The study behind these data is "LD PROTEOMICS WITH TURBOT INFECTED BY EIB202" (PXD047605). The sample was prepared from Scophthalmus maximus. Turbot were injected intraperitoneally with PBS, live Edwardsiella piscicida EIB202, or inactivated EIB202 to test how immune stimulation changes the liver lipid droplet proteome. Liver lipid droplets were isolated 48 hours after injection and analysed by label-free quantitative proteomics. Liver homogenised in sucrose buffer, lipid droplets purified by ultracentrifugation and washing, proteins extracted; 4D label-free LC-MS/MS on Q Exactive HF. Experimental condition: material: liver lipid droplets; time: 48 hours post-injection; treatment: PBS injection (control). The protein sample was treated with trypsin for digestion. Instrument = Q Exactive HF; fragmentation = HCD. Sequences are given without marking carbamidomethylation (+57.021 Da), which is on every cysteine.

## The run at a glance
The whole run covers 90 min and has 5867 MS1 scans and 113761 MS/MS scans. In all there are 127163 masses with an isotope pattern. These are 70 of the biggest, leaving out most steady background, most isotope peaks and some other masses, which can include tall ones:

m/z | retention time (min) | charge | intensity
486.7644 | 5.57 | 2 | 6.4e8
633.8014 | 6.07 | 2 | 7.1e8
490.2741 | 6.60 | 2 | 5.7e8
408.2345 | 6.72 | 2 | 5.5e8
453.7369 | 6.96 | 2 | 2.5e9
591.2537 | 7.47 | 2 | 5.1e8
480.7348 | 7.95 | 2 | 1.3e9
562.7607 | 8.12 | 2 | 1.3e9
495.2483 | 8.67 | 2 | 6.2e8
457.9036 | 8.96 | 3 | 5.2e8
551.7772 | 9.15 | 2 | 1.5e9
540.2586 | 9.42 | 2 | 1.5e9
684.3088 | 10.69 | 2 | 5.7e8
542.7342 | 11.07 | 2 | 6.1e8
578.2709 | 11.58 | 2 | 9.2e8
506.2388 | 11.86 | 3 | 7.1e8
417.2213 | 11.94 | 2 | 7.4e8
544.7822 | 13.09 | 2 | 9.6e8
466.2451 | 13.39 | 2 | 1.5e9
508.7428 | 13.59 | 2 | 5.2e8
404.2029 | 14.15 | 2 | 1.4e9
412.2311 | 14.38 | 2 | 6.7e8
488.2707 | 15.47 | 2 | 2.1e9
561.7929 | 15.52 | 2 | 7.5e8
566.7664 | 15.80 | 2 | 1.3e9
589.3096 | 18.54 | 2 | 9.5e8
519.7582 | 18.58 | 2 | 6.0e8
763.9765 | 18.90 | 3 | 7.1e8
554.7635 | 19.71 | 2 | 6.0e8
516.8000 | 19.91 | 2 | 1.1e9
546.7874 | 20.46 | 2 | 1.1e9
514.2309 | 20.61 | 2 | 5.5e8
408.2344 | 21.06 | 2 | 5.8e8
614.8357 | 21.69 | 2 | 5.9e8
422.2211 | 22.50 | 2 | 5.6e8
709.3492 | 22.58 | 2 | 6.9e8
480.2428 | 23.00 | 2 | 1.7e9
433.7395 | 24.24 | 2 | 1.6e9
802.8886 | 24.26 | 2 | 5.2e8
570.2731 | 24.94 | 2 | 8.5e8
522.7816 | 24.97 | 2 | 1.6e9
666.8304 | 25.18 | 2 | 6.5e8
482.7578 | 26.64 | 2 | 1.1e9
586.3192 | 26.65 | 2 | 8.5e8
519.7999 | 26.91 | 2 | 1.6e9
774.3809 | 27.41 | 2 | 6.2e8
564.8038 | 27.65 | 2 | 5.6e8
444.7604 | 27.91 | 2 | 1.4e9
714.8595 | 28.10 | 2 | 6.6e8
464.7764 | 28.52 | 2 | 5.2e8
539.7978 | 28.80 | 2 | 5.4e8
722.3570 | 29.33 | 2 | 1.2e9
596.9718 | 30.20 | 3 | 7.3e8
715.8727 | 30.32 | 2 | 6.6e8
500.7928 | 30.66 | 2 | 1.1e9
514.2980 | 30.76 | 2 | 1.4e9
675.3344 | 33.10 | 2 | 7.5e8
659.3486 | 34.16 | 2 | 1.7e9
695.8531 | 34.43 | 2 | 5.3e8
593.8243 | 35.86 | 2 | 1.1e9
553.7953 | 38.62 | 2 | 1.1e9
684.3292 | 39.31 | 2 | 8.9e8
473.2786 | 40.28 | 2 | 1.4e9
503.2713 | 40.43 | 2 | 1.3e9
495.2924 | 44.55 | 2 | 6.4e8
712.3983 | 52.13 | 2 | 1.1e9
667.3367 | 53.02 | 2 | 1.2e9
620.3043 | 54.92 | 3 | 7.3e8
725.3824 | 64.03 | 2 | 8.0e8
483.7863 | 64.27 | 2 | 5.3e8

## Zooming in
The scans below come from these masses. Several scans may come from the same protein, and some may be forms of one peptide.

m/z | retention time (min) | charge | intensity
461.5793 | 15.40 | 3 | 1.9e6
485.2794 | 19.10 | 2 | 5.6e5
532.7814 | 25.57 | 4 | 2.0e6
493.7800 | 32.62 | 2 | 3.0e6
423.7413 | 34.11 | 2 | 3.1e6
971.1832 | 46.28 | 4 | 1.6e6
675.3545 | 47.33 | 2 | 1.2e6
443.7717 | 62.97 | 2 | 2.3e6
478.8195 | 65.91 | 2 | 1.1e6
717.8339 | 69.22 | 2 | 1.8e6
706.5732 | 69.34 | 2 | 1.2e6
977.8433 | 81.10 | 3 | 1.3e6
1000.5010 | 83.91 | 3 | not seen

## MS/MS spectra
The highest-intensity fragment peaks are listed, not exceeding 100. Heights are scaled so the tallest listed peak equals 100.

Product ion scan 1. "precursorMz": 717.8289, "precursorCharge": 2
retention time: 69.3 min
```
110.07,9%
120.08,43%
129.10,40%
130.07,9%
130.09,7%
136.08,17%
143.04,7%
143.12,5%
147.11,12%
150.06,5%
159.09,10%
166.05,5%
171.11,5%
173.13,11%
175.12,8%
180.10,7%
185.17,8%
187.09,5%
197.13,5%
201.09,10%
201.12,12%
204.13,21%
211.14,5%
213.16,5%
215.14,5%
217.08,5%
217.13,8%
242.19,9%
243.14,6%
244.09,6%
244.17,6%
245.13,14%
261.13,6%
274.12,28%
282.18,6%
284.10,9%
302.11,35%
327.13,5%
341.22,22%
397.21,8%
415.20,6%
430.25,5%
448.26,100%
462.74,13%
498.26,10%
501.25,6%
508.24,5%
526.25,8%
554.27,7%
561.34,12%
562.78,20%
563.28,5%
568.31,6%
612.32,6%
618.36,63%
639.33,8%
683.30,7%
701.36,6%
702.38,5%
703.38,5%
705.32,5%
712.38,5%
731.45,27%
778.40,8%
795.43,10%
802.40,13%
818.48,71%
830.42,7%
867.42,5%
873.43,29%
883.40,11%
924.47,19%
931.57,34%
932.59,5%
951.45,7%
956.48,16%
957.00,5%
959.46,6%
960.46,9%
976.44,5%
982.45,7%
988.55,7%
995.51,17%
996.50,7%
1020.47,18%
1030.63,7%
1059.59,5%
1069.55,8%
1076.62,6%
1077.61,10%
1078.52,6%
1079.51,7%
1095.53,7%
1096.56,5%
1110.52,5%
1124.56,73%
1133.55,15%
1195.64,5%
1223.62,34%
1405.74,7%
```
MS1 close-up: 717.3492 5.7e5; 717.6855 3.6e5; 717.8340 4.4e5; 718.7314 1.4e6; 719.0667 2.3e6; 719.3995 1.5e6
Rank 1: DWLM[Oxidation]AYLESYK
Estimated probability: 90%
Other candidates: none
Source protein: ethanolamine kinase (F2P81_006306, A0A6A4T7T2)
Marked peaks:
y1	147.11
y3	397.21
y4	526.25
y5	639.33
y6	802.40
y7	873.43
y8	1020.47
y9	1133.55
b2	302.11
b3	415.20
y1-H2O	129.10
y1-NH3	130.09
y4-H2O	508.24
y8-CH4SO	956.48
y9-CH4SO	1069.55
b2-H2O	284.10
a2	274.12
Imm-Y	136.08
Imm-W	159.09
Likely interfering peptide: KLPNDINEAEVISLGLPFGK, 3+, precursor 718.73. Ions: y2 204.13, b2 242.19, y4 448.26, y5 561.34, b5 568.31, y6 618.36, y7 731.45, b7 795.43, y8 818.48, b8 924.47, b9 995.51, y10 1030.63, b10 1124.56, b11 1223.62

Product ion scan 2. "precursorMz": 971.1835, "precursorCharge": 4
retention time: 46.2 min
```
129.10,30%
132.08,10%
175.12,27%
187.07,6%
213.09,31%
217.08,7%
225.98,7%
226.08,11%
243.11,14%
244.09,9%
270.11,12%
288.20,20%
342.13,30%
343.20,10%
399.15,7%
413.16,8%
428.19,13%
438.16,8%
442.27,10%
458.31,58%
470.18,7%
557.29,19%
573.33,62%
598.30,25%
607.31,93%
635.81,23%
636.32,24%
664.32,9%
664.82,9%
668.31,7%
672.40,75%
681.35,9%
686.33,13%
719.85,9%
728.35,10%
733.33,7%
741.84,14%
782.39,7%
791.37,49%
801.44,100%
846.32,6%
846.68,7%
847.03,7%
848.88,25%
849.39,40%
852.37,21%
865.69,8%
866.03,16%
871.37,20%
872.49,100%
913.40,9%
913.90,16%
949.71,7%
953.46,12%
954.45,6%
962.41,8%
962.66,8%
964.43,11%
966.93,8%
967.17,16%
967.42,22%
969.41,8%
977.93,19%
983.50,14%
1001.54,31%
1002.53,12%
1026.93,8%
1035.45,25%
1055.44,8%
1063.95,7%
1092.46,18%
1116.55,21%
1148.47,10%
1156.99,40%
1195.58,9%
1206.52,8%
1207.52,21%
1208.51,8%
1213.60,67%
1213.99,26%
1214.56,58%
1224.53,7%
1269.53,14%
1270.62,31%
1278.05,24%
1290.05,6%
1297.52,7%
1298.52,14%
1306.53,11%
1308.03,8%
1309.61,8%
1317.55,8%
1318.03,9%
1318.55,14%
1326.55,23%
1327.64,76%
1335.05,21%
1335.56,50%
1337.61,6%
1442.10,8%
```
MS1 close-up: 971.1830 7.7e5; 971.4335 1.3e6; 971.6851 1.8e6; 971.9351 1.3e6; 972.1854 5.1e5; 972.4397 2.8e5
Rank 1: KVDVDEYDENKFVDEEDGGENQGGPDEAEVDGLLR
Estimated probability: 99%
Other candidates: none
Source protein: Actin-related protein 2/3 complex subunit 5 (LOC118311701, A0A8D3BD66)
Marked peaks:
y1	175.12
y2	288.20
y4	458.31
y5	573.33
y6	672.40
y7	801.44
y8	872.49
y9	1001.54
y10	1116.55
y11	1213.60
y11++	607.31
y12	1270.62
y12++	635.81
y13	1327.64
y13++	664.32
y14++	728.35
b3	343.20
b4	442.27
b5	557.29
b6	686.33
b7	849.39
b8	964.43
b10	1207.52
b11++	668.31
b12++	741.84
b13++	791.37
b14++	848.88
b15++	913.40
b16++	977.93
b17++	1035.45
b18++	1063.95
b19++	1092.46
b20++	1156.99
b21++	1213.99
b22++	1278.05
b22+++	852.37
b23++	1306.53
b23+++	871.37
b24++	1335.05
y11-H2O	1195.58
y11-H2O++	598.30
y14-NH3++	719.85
b12-NH3++	733.33
b16-NH3++	969.41
b17-NH3++	1026.93
b18-NH3++	1055.44
b20-NH3++	1148.47
b22-NH3++	1269.53
b23-H2O++	1297.52
b24-NH3++	1326.55
prec-NH3++++	966.93
int(GE)	187.07
int(PD)	213.09
int(EN-H2O)	226.08
int(NQ)	243.11
int(EN)	244.09
int(GPD)	270.11
int(PDE)	342.13
int(GPDE)	399.15
int(PDEA)	413.16
y13++ M+1	664.82
b15++ M+1	913.90
b24++ M+1	1335.56

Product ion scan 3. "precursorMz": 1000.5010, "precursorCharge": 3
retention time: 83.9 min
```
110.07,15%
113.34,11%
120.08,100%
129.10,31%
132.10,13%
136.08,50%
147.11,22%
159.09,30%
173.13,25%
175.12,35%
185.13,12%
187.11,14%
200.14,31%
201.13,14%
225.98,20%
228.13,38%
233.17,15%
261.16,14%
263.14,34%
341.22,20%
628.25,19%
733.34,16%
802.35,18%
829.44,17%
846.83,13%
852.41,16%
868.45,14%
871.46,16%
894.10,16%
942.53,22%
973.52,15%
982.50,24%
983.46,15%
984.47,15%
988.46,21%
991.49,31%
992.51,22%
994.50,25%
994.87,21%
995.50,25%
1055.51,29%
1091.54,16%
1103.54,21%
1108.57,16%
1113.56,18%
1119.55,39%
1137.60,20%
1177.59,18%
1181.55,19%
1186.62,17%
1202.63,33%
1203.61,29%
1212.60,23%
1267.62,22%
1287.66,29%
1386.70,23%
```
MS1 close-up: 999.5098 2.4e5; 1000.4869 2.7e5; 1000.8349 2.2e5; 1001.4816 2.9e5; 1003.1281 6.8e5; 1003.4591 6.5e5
Rank 1: none found

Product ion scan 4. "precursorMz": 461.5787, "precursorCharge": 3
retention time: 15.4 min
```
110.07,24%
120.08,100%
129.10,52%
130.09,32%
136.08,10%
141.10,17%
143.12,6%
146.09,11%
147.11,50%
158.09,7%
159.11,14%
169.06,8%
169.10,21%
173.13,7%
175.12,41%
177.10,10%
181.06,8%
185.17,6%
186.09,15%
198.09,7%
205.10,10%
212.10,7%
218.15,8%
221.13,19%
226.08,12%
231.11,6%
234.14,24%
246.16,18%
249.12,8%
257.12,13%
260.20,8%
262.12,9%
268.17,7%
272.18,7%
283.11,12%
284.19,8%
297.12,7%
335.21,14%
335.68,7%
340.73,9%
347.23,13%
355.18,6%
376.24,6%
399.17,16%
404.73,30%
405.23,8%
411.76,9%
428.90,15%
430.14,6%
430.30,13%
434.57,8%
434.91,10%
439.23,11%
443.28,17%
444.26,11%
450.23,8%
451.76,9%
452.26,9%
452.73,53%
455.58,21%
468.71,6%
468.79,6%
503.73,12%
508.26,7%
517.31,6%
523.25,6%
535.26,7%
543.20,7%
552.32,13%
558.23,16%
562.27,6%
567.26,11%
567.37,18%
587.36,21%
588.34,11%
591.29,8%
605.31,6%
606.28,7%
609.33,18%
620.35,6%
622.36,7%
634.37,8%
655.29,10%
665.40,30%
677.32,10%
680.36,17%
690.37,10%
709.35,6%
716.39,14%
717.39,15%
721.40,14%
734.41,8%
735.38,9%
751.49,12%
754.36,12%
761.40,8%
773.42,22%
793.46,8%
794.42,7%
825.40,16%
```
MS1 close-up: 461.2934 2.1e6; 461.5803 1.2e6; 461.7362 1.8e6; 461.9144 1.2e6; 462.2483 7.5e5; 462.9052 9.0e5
Rank 1: QGNM[Oxidation]NAALHAVLK
Estimated probability: 99%
Other candidates: none
Source protein: a variant or close relative of Actin-related protein 2/3 complex subunit 5 (LOC118311701, A0A8D3BD66)
Marked peaks:
y1	147.11
y2	260.20
y4	430.30
y5	567.37
y5++	284.19
y6++	340.73
y7	751.49
y7++	376.24
y8++	411.76
y9++	468.79
b2	186.09
b11++	562.27
y1-H2O	129.10
y1-NH3	130.09
b2-NH3	169.06
b3-NH3	283.11
b4-NH3	430.14
b5-H2O	543.20
b9-NH3++	468.71
b10-H2O++	503.73
a2	158.09
prec-H2O+++	455.58
int(NAA)	257.12
Imm-H	110.07

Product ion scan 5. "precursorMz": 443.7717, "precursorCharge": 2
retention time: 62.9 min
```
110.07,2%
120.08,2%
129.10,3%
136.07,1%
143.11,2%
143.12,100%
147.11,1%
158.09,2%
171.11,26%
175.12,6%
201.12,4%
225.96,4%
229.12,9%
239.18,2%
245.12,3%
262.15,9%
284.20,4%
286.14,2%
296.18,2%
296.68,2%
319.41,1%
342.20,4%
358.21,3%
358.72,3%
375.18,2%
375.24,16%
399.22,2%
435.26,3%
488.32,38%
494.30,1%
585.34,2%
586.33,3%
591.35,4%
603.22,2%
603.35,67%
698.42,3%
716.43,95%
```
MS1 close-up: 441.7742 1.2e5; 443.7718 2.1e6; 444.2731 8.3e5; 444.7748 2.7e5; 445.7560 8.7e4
Rank 1: GILDLLSR
Estimated probability: 95%
Other candidates: none
Source protein: ethanolamine kinase (F2P81_006306, A0A6A4T7T2)
Marked peaks:
y1	175.12
y2	262.15
y3	375.24
y4	488.32
y5	603.35
y6	716.43
y6++	358.72
b2	171.11
b3	284.20
b4	399.22
y1-NH3	158.09
y2-NH3	245.12
y3-NH3	358.21
y5-H2O	585.34
y6-H2O	698.42
b5-H2O	494.30
a2	143.12
prec-NH3++	435.26
int(LS)	201.12
int(LD)	229.12
int(ILD)	342.20

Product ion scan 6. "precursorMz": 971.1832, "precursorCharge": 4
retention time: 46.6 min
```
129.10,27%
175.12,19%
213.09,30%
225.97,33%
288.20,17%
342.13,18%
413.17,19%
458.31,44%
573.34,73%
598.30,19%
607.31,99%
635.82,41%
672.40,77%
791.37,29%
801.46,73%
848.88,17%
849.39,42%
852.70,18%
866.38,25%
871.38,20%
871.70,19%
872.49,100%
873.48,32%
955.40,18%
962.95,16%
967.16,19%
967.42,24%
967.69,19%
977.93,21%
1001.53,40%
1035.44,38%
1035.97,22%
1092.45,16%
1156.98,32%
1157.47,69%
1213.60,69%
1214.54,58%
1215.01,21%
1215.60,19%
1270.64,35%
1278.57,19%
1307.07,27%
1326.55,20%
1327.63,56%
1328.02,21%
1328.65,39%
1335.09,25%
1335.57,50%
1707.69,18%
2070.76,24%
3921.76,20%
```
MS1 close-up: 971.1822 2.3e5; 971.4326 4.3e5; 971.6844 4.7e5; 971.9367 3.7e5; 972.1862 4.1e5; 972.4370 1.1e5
Same precursor as scan 2 and at about the same time. Recurring here: that scan's y7, y8, y9, y11, y11++, y12, y12++ and y13.
Rank 1: KVDVDEYDENKFVDEEDGGENQGGPDEAEVDGLLR
Estimated probability: 99%
Other candidates: none
Source protein: Actin-related protein 2/3 complex subunit 5 (LOC118311701, A0A8D3BD66)
Marked peaks:
y1	175.12
y2	288.20
y4	458.31
y5	573.34
y6	672.40
y7	801.46
y8	872.49
y9	1001.53
y11	1213.60
y11++	607.31
y12	1270.64
y12++	635.82
y13	1327.63
b7	849.39
b13++	791.37
b14++	848.88
b16++	977.93
b17++	1035.44
b19++	1092.45
b20++	1156.98
b23+++	871.38
y11-H2O++	598.30
b24-NH3++	1326.55
int(PD)	213.09
int(PDE)	342.13
b20++ M+1	1157.47

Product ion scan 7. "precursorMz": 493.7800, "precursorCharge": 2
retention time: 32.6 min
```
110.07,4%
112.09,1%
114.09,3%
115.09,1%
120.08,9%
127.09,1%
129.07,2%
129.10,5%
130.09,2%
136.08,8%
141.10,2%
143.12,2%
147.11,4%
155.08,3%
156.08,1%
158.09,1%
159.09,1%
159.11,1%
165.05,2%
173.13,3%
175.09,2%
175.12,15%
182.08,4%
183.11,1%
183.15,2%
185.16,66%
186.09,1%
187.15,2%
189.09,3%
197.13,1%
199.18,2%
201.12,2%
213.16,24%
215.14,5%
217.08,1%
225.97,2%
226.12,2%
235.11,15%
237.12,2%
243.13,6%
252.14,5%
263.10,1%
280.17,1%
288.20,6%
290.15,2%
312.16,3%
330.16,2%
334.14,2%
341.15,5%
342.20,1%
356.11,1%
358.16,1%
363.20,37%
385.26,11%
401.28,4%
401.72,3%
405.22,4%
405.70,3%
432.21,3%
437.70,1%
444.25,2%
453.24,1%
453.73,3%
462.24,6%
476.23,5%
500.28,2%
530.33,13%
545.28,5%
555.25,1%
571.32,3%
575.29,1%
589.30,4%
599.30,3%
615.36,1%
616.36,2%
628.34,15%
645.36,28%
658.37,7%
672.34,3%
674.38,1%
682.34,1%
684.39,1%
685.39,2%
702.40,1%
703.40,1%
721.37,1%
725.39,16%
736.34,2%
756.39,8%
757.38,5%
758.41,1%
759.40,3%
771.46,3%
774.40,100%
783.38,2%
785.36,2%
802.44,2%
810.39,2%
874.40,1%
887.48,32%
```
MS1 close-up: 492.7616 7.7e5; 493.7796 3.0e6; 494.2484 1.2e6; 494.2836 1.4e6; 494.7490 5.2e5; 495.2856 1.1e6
Rank 1: VLEDELLR
Estimated probability: 99%
Other candidates: none
Source protein: ethanolamine kinase (F2P81_006306, A0A6A4T7T2)
Marked peaks:
y1	175.12
y2	288.20
y3	401.28
y4	530.33
y5	645.36
y6	774.40
y7	887.48
y7++	444.25
b2	213.16
b3	342.20
y1-NH3	158.09
y6-H2O	756.39
a2	185.16
int(LE-CO)	215.14
int(LE)	243.13
Imm-R-NH3	112.09
Likely interfering peptide: DFPGADPLR, 2+, precursor 494.25. Ions: b2 263.10, y3 385.26, y4 500.28, y5 571.32, y6 628.34, y7 725.39

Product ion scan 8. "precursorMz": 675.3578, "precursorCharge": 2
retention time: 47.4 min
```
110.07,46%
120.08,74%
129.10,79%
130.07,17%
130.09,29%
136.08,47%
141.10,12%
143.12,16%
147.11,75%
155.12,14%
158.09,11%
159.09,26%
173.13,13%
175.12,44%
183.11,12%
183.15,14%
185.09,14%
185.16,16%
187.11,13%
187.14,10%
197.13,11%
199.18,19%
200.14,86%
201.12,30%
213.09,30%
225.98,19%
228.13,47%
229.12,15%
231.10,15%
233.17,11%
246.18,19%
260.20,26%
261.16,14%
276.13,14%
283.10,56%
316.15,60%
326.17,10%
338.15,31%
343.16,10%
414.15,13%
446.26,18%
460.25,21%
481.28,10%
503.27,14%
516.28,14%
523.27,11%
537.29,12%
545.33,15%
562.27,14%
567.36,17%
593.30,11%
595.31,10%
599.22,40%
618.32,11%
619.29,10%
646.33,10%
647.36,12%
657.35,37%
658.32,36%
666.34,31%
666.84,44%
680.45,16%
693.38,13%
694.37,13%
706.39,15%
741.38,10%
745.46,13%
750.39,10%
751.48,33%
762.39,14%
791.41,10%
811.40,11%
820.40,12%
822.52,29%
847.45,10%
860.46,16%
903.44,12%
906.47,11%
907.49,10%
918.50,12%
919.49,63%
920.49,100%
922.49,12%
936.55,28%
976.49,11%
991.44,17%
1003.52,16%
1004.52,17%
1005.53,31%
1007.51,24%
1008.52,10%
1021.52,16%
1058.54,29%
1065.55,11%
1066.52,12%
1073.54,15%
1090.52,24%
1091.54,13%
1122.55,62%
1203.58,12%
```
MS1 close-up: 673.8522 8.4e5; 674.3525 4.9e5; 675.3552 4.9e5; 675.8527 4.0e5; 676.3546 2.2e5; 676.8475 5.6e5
Compared with scan 4, the neutral mass is about 33.01 Da lighter. The peaks in common include that scan's y1, y2, y5 and y7.
Rank 1: [Gln->pyro-Glu]-QGNMNAALHAVLK
Estimated probability: 90%
Other candidates: none
Source protein: a variant or close relative of Actin-related protein 2/3 complex subunit 5 (LOC118311701, A0A8D3BD66)
Marked peaks:
y1	147.11
y2	260.20
y5	567.36
y6	680.45
y7	751.48
y8	822.52
y9	936.55
b3	283.10
b4	414.15
b6	599.22
b10	991.44
b11	1090.52
b12	1203.58
y1-H2O	129.10
y1-NH3	130.09
b12-H2O++	593.30
prec-NH3++	666.84
Imm-H	110.07

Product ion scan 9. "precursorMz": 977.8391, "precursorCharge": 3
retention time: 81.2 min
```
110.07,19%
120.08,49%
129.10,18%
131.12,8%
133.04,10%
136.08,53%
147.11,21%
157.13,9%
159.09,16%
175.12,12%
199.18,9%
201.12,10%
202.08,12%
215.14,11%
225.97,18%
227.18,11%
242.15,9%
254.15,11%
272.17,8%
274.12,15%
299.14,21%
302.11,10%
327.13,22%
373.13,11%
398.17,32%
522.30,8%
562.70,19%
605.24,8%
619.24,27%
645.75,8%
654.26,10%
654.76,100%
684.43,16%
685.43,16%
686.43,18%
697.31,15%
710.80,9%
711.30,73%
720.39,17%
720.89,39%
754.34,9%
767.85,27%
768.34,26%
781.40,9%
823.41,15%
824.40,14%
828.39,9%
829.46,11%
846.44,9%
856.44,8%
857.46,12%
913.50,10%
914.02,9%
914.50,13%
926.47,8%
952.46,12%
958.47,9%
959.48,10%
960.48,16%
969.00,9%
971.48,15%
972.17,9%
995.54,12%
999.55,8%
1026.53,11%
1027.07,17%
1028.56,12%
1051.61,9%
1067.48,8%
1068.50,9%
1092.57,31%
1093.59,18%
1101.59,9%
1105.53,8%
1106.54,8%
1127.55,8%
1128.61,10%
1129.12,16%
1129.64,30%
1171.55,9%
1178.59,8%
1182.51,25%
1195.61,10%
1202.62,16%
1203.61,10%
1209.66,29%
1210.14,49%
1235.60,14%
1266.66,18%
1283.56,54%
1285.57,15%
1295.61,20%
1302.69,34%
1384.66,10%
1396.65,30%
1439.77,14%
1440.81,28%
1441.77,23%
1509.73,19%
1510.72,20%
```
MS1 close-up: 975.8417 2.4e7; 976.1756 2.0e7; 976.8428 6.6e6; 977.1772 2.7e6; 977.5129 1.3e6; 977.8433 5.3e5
Rank 1: unassigned

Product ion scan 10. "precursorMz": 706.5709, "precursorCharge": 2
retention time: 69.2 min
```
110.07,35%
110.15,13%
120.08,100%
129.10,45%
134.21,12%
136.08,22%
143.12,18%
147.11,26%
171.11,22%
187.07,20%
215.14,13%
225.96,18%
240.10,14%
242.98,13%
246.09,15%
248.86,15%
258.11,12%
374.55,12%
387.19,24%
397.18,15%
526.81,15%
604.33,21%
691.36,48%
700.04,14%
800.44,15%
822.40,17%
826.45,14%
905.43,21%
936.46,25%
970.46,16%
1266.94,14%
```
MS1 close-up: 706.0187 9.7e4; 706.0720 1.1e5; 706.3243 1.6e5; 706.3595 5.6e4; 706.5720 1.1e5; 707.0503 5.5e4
Rank 1: no confident match

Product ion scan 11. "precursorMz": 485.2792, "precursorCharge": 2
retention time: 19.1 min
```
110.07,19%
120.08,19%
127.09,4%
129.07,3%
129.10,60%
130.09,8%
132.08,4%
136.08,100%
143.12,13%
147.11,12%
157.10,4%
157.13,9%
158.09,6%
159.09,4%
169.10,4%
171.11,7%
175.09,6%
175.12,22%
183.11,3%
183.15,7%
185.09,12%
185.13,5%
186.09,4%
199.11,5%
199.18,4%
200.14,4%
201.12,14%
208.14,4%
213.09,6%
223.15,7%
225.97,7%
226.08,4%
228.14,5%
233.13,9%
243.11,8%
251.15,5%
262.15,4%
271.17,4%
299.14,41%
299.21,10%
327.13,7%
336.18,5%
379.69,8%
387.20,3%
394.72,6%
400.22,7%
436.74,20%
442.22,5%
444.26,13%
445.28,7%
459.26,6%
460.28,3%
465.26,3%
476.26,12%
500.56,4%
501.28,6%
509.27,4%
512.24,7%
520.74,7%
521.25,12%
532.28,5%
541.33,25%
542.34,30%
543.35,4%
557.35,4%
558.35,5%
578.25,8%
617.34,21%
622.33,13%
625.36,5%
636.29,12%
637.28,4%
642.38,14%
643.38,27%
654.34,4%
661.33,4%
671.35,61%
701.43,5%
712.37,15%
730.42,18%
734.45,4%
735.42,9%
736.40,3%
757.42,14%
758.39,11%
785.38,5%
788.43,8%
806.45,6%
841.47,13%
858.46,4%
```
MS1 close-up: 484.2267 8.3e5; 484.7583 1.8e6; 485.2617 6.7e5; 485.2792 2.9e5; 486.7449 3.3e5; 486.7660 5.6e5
Rank 1: none found

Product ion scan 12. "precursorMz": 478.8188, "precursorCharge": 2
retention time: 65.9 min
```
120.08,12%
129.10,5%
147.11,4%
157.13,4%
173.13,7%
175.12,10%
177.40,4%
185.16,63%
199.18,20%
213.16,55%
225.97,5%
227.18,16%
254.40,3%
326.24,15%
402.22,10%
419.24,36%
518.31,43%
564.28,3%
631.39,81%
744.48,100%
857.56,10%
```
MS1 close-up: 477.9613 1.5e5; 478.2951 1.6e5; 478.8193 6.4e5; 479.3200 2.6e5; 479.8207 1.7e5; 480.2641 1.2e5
Rank 1: VLILVPFR
Estimated probability: 98%
Other candidates: none
Source protein: U3 small nucleolar RNA-associated protein 25 homolog (SMAX5B_003484, A0A2U9CM63)
Marked peaks:
y1	175.12
y3	419.24
y4	518.31
y5	631.39
y6	744.48
y7	857.56
b2	213.16
b3	326.24
y3-NH3	402.22
a2	185.16
int(LI-CO)	199.18
int(LI)	227.18
Imm-F	120.08

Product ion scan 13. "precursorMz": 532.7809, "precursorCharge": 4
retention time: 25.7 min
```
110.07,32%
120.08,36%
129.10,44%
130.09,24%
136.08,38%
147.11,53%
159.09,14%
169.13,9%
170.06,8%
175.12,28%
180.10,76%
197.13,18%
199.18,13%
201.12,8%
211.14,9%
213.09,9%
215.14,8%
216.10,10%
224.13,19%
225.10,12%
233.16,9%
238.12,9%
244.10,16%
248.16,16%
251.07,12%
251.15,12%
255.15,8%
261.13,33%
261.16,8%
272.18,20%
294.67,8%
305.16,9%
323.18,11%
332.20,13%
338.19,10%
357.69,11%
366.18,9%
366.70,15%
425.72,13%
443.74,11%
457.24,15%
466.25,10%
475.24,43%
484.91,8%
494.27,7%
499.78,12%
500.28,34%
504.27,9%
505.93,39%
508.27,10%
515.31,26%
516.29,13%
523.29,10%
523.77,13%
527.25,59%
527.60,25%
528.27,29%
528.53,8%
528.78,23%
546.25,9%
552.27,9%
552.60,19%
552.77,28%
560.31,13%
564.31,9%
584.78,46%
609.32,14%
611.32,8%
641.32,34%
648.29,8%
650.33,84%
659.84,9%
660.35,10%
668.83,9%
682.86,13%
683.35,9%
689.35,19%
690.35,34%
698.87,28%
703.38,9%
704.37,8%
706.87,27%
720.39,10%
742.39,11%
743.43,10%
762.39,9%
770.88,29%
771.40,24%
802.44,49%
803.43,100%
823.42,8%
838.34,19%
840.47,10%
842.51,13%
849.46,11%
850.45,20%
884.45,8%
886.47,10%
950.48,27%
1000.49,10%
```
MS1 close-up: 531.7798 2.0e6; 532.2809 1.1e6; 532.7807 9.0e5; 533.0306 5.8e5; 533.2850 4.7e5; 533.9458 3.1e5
Rank 1: HLSHIGSPSVLCHNDLLTK
Estimated probability: 99%
Other candidates: none
Source protein: ethanolamine kinase (F2P81_006306, A0A6A4T7T2)
Marked peaks:
y1	147.11
y2	248.16
y7	840.47
y8	1000.49
y11++	650.33
y12++	698.87
y12+++	466.25
y13++	742.39
y14++	770.88
b2	251.15
b3	338.19
b4	475.24
b4++	238.12
b5++	294.67
b6++	323.18
b7++	366.70
b10++	508.27
b15+++	552.27
b16++	884.45
y1-H2O	129.10
y1-NH3	130.09
y7-NH3	823.42
y12-NH3++	690.35
y14-NH3++	762.39
b4-H2O	457.24
b7-H2O++	357.69
prec-H2O++++	528.27
prec-NH3++++	528.53
Imm-H	110.07
Likely interfering peptide: IM[Oxidation]LEIDNAK, 2+, precursor 531.78. Ions: b2 261.13, y3 332.20, y5 560.31, y6 689.35, y7 802.44

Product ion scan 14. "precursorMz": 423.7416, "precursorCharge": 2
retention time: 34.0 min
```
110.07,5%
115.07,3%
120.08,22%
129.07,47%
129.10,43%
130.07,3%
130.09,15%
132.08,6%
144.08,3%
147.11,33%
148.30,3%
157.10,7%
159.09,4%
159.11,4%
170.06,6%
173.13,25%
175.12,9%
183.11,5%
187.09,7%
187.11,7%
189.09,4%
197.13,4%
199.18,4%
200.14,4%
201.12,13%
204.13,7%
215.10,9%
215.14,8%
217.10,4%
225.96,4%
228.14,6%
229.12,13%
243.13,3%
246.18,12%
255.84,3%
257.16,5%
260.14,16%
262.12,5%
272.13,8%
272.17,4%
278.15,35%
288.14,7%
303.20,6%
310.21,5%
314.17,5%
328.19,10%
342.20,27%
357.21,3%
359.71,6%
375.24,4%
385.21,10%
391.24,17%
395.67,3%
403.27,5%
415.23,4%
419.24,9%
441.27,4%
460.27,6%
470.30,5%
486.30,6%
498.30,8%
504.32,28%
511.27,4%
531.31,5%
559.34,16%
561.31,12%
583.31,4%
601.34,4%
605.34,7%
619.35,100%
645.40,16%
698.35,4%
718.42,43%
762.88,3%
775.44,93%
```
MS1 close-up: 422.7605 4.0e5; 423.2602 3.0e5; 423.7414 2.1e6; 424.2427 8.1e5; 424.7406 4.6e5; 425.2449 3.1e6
Rank 1: AGVDLLMK
Estimated probability: 99%
Other candidates: none
Source protein: Actin-related protein 2/3 complex subunit 5 (LOC118311701, A0A8D3BD66)
Marked peaks:
y1	147.11
y2	278.15
y3	391.24
y4	504.32
y5	619.35
y6	718.42
y6++	359.71
y7	775.44
b2	129.07
b3	228.14
y1-H2O	129.10
y1-NH3	130.09
y2-H2O	260.14
y5-H2O	601.34
a3	200.14
prec-NH3++	415.23
int(GV)	157.10
int(VD-CO)	187.11
int(DL-CO)	201.12
int(VD)	215.10
int(DL)	229.12
int(GVD)	272.13
int(VDL)	328.19
int(DLL)	342.20
int(GVDL)	385.21
int(VDLL)	441.27

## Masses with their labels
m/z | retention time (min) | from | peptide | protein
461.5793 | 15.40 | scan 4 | QGNM[Oxidation]NAALHAVLK | a variant or close relative of Actin-related protein 2/3 complex subunit 5 (A0A8D3BD66)
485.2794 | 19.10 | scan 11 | not assigned | -
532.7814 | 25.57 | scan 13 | HLSHIGSPSVLCHNDLLTK | ethanolamine kinase (A0A6A4T7T2)
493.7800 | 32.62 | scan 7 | VLEDELLR | ethanolamine kinase (A0A6A4T7T2)
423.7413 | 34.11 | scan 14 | AGVDLLMK | Actin-related protein 2/3 complex subunit 5 (A0A8D3BD66)
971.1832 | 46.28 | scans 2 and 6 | KVDVDEYDENKFVDEEDGGENQGGPDEAEVDGLLR | Actin-related protein 2/3 complex subunit 5 (A0A8D3BD66)
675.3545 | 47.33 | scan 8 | [Gln->pyro-Glu]-QGNMNAALHAVLK | a variant or close relative of Actin-related protein 2/3 complex subunit 5 (A0A8D3BD66)
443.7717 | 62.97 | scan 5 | GILDLLSR | ethanolamine kinase (A0A6A4T7T2)
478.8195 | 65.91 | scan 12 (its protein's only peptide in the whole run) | VLILVPFR | U3 small nucleolar RNA-associated protein 25 homolog (A0A2U9CM63) (rests on one peptide)
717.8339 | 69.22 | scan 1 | DWLM[Oxidation]AYLESYK | ethanolamine kinase (A0A6A4T7T2)
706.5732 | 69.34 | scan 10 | not assigned | -
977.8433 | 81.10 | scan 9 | not assigned | -
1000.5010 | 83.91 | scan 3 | not assigned | -

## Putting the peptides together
- Scans 1, 5, 7 and 13: 4 peptides of ethanolamine kinase (F2P81_006306, A0A6A4T7T2). These scans cover residues 27-34, 165-172, 252-270 and 318-328 of its 401 residues.
- Scans 2, 4, 6, 8 and 14: 3 peptides of Actin-related protein 2/3 complex subunit 5 (LOC118311701, A0A8D3BD66) or of its close relatives.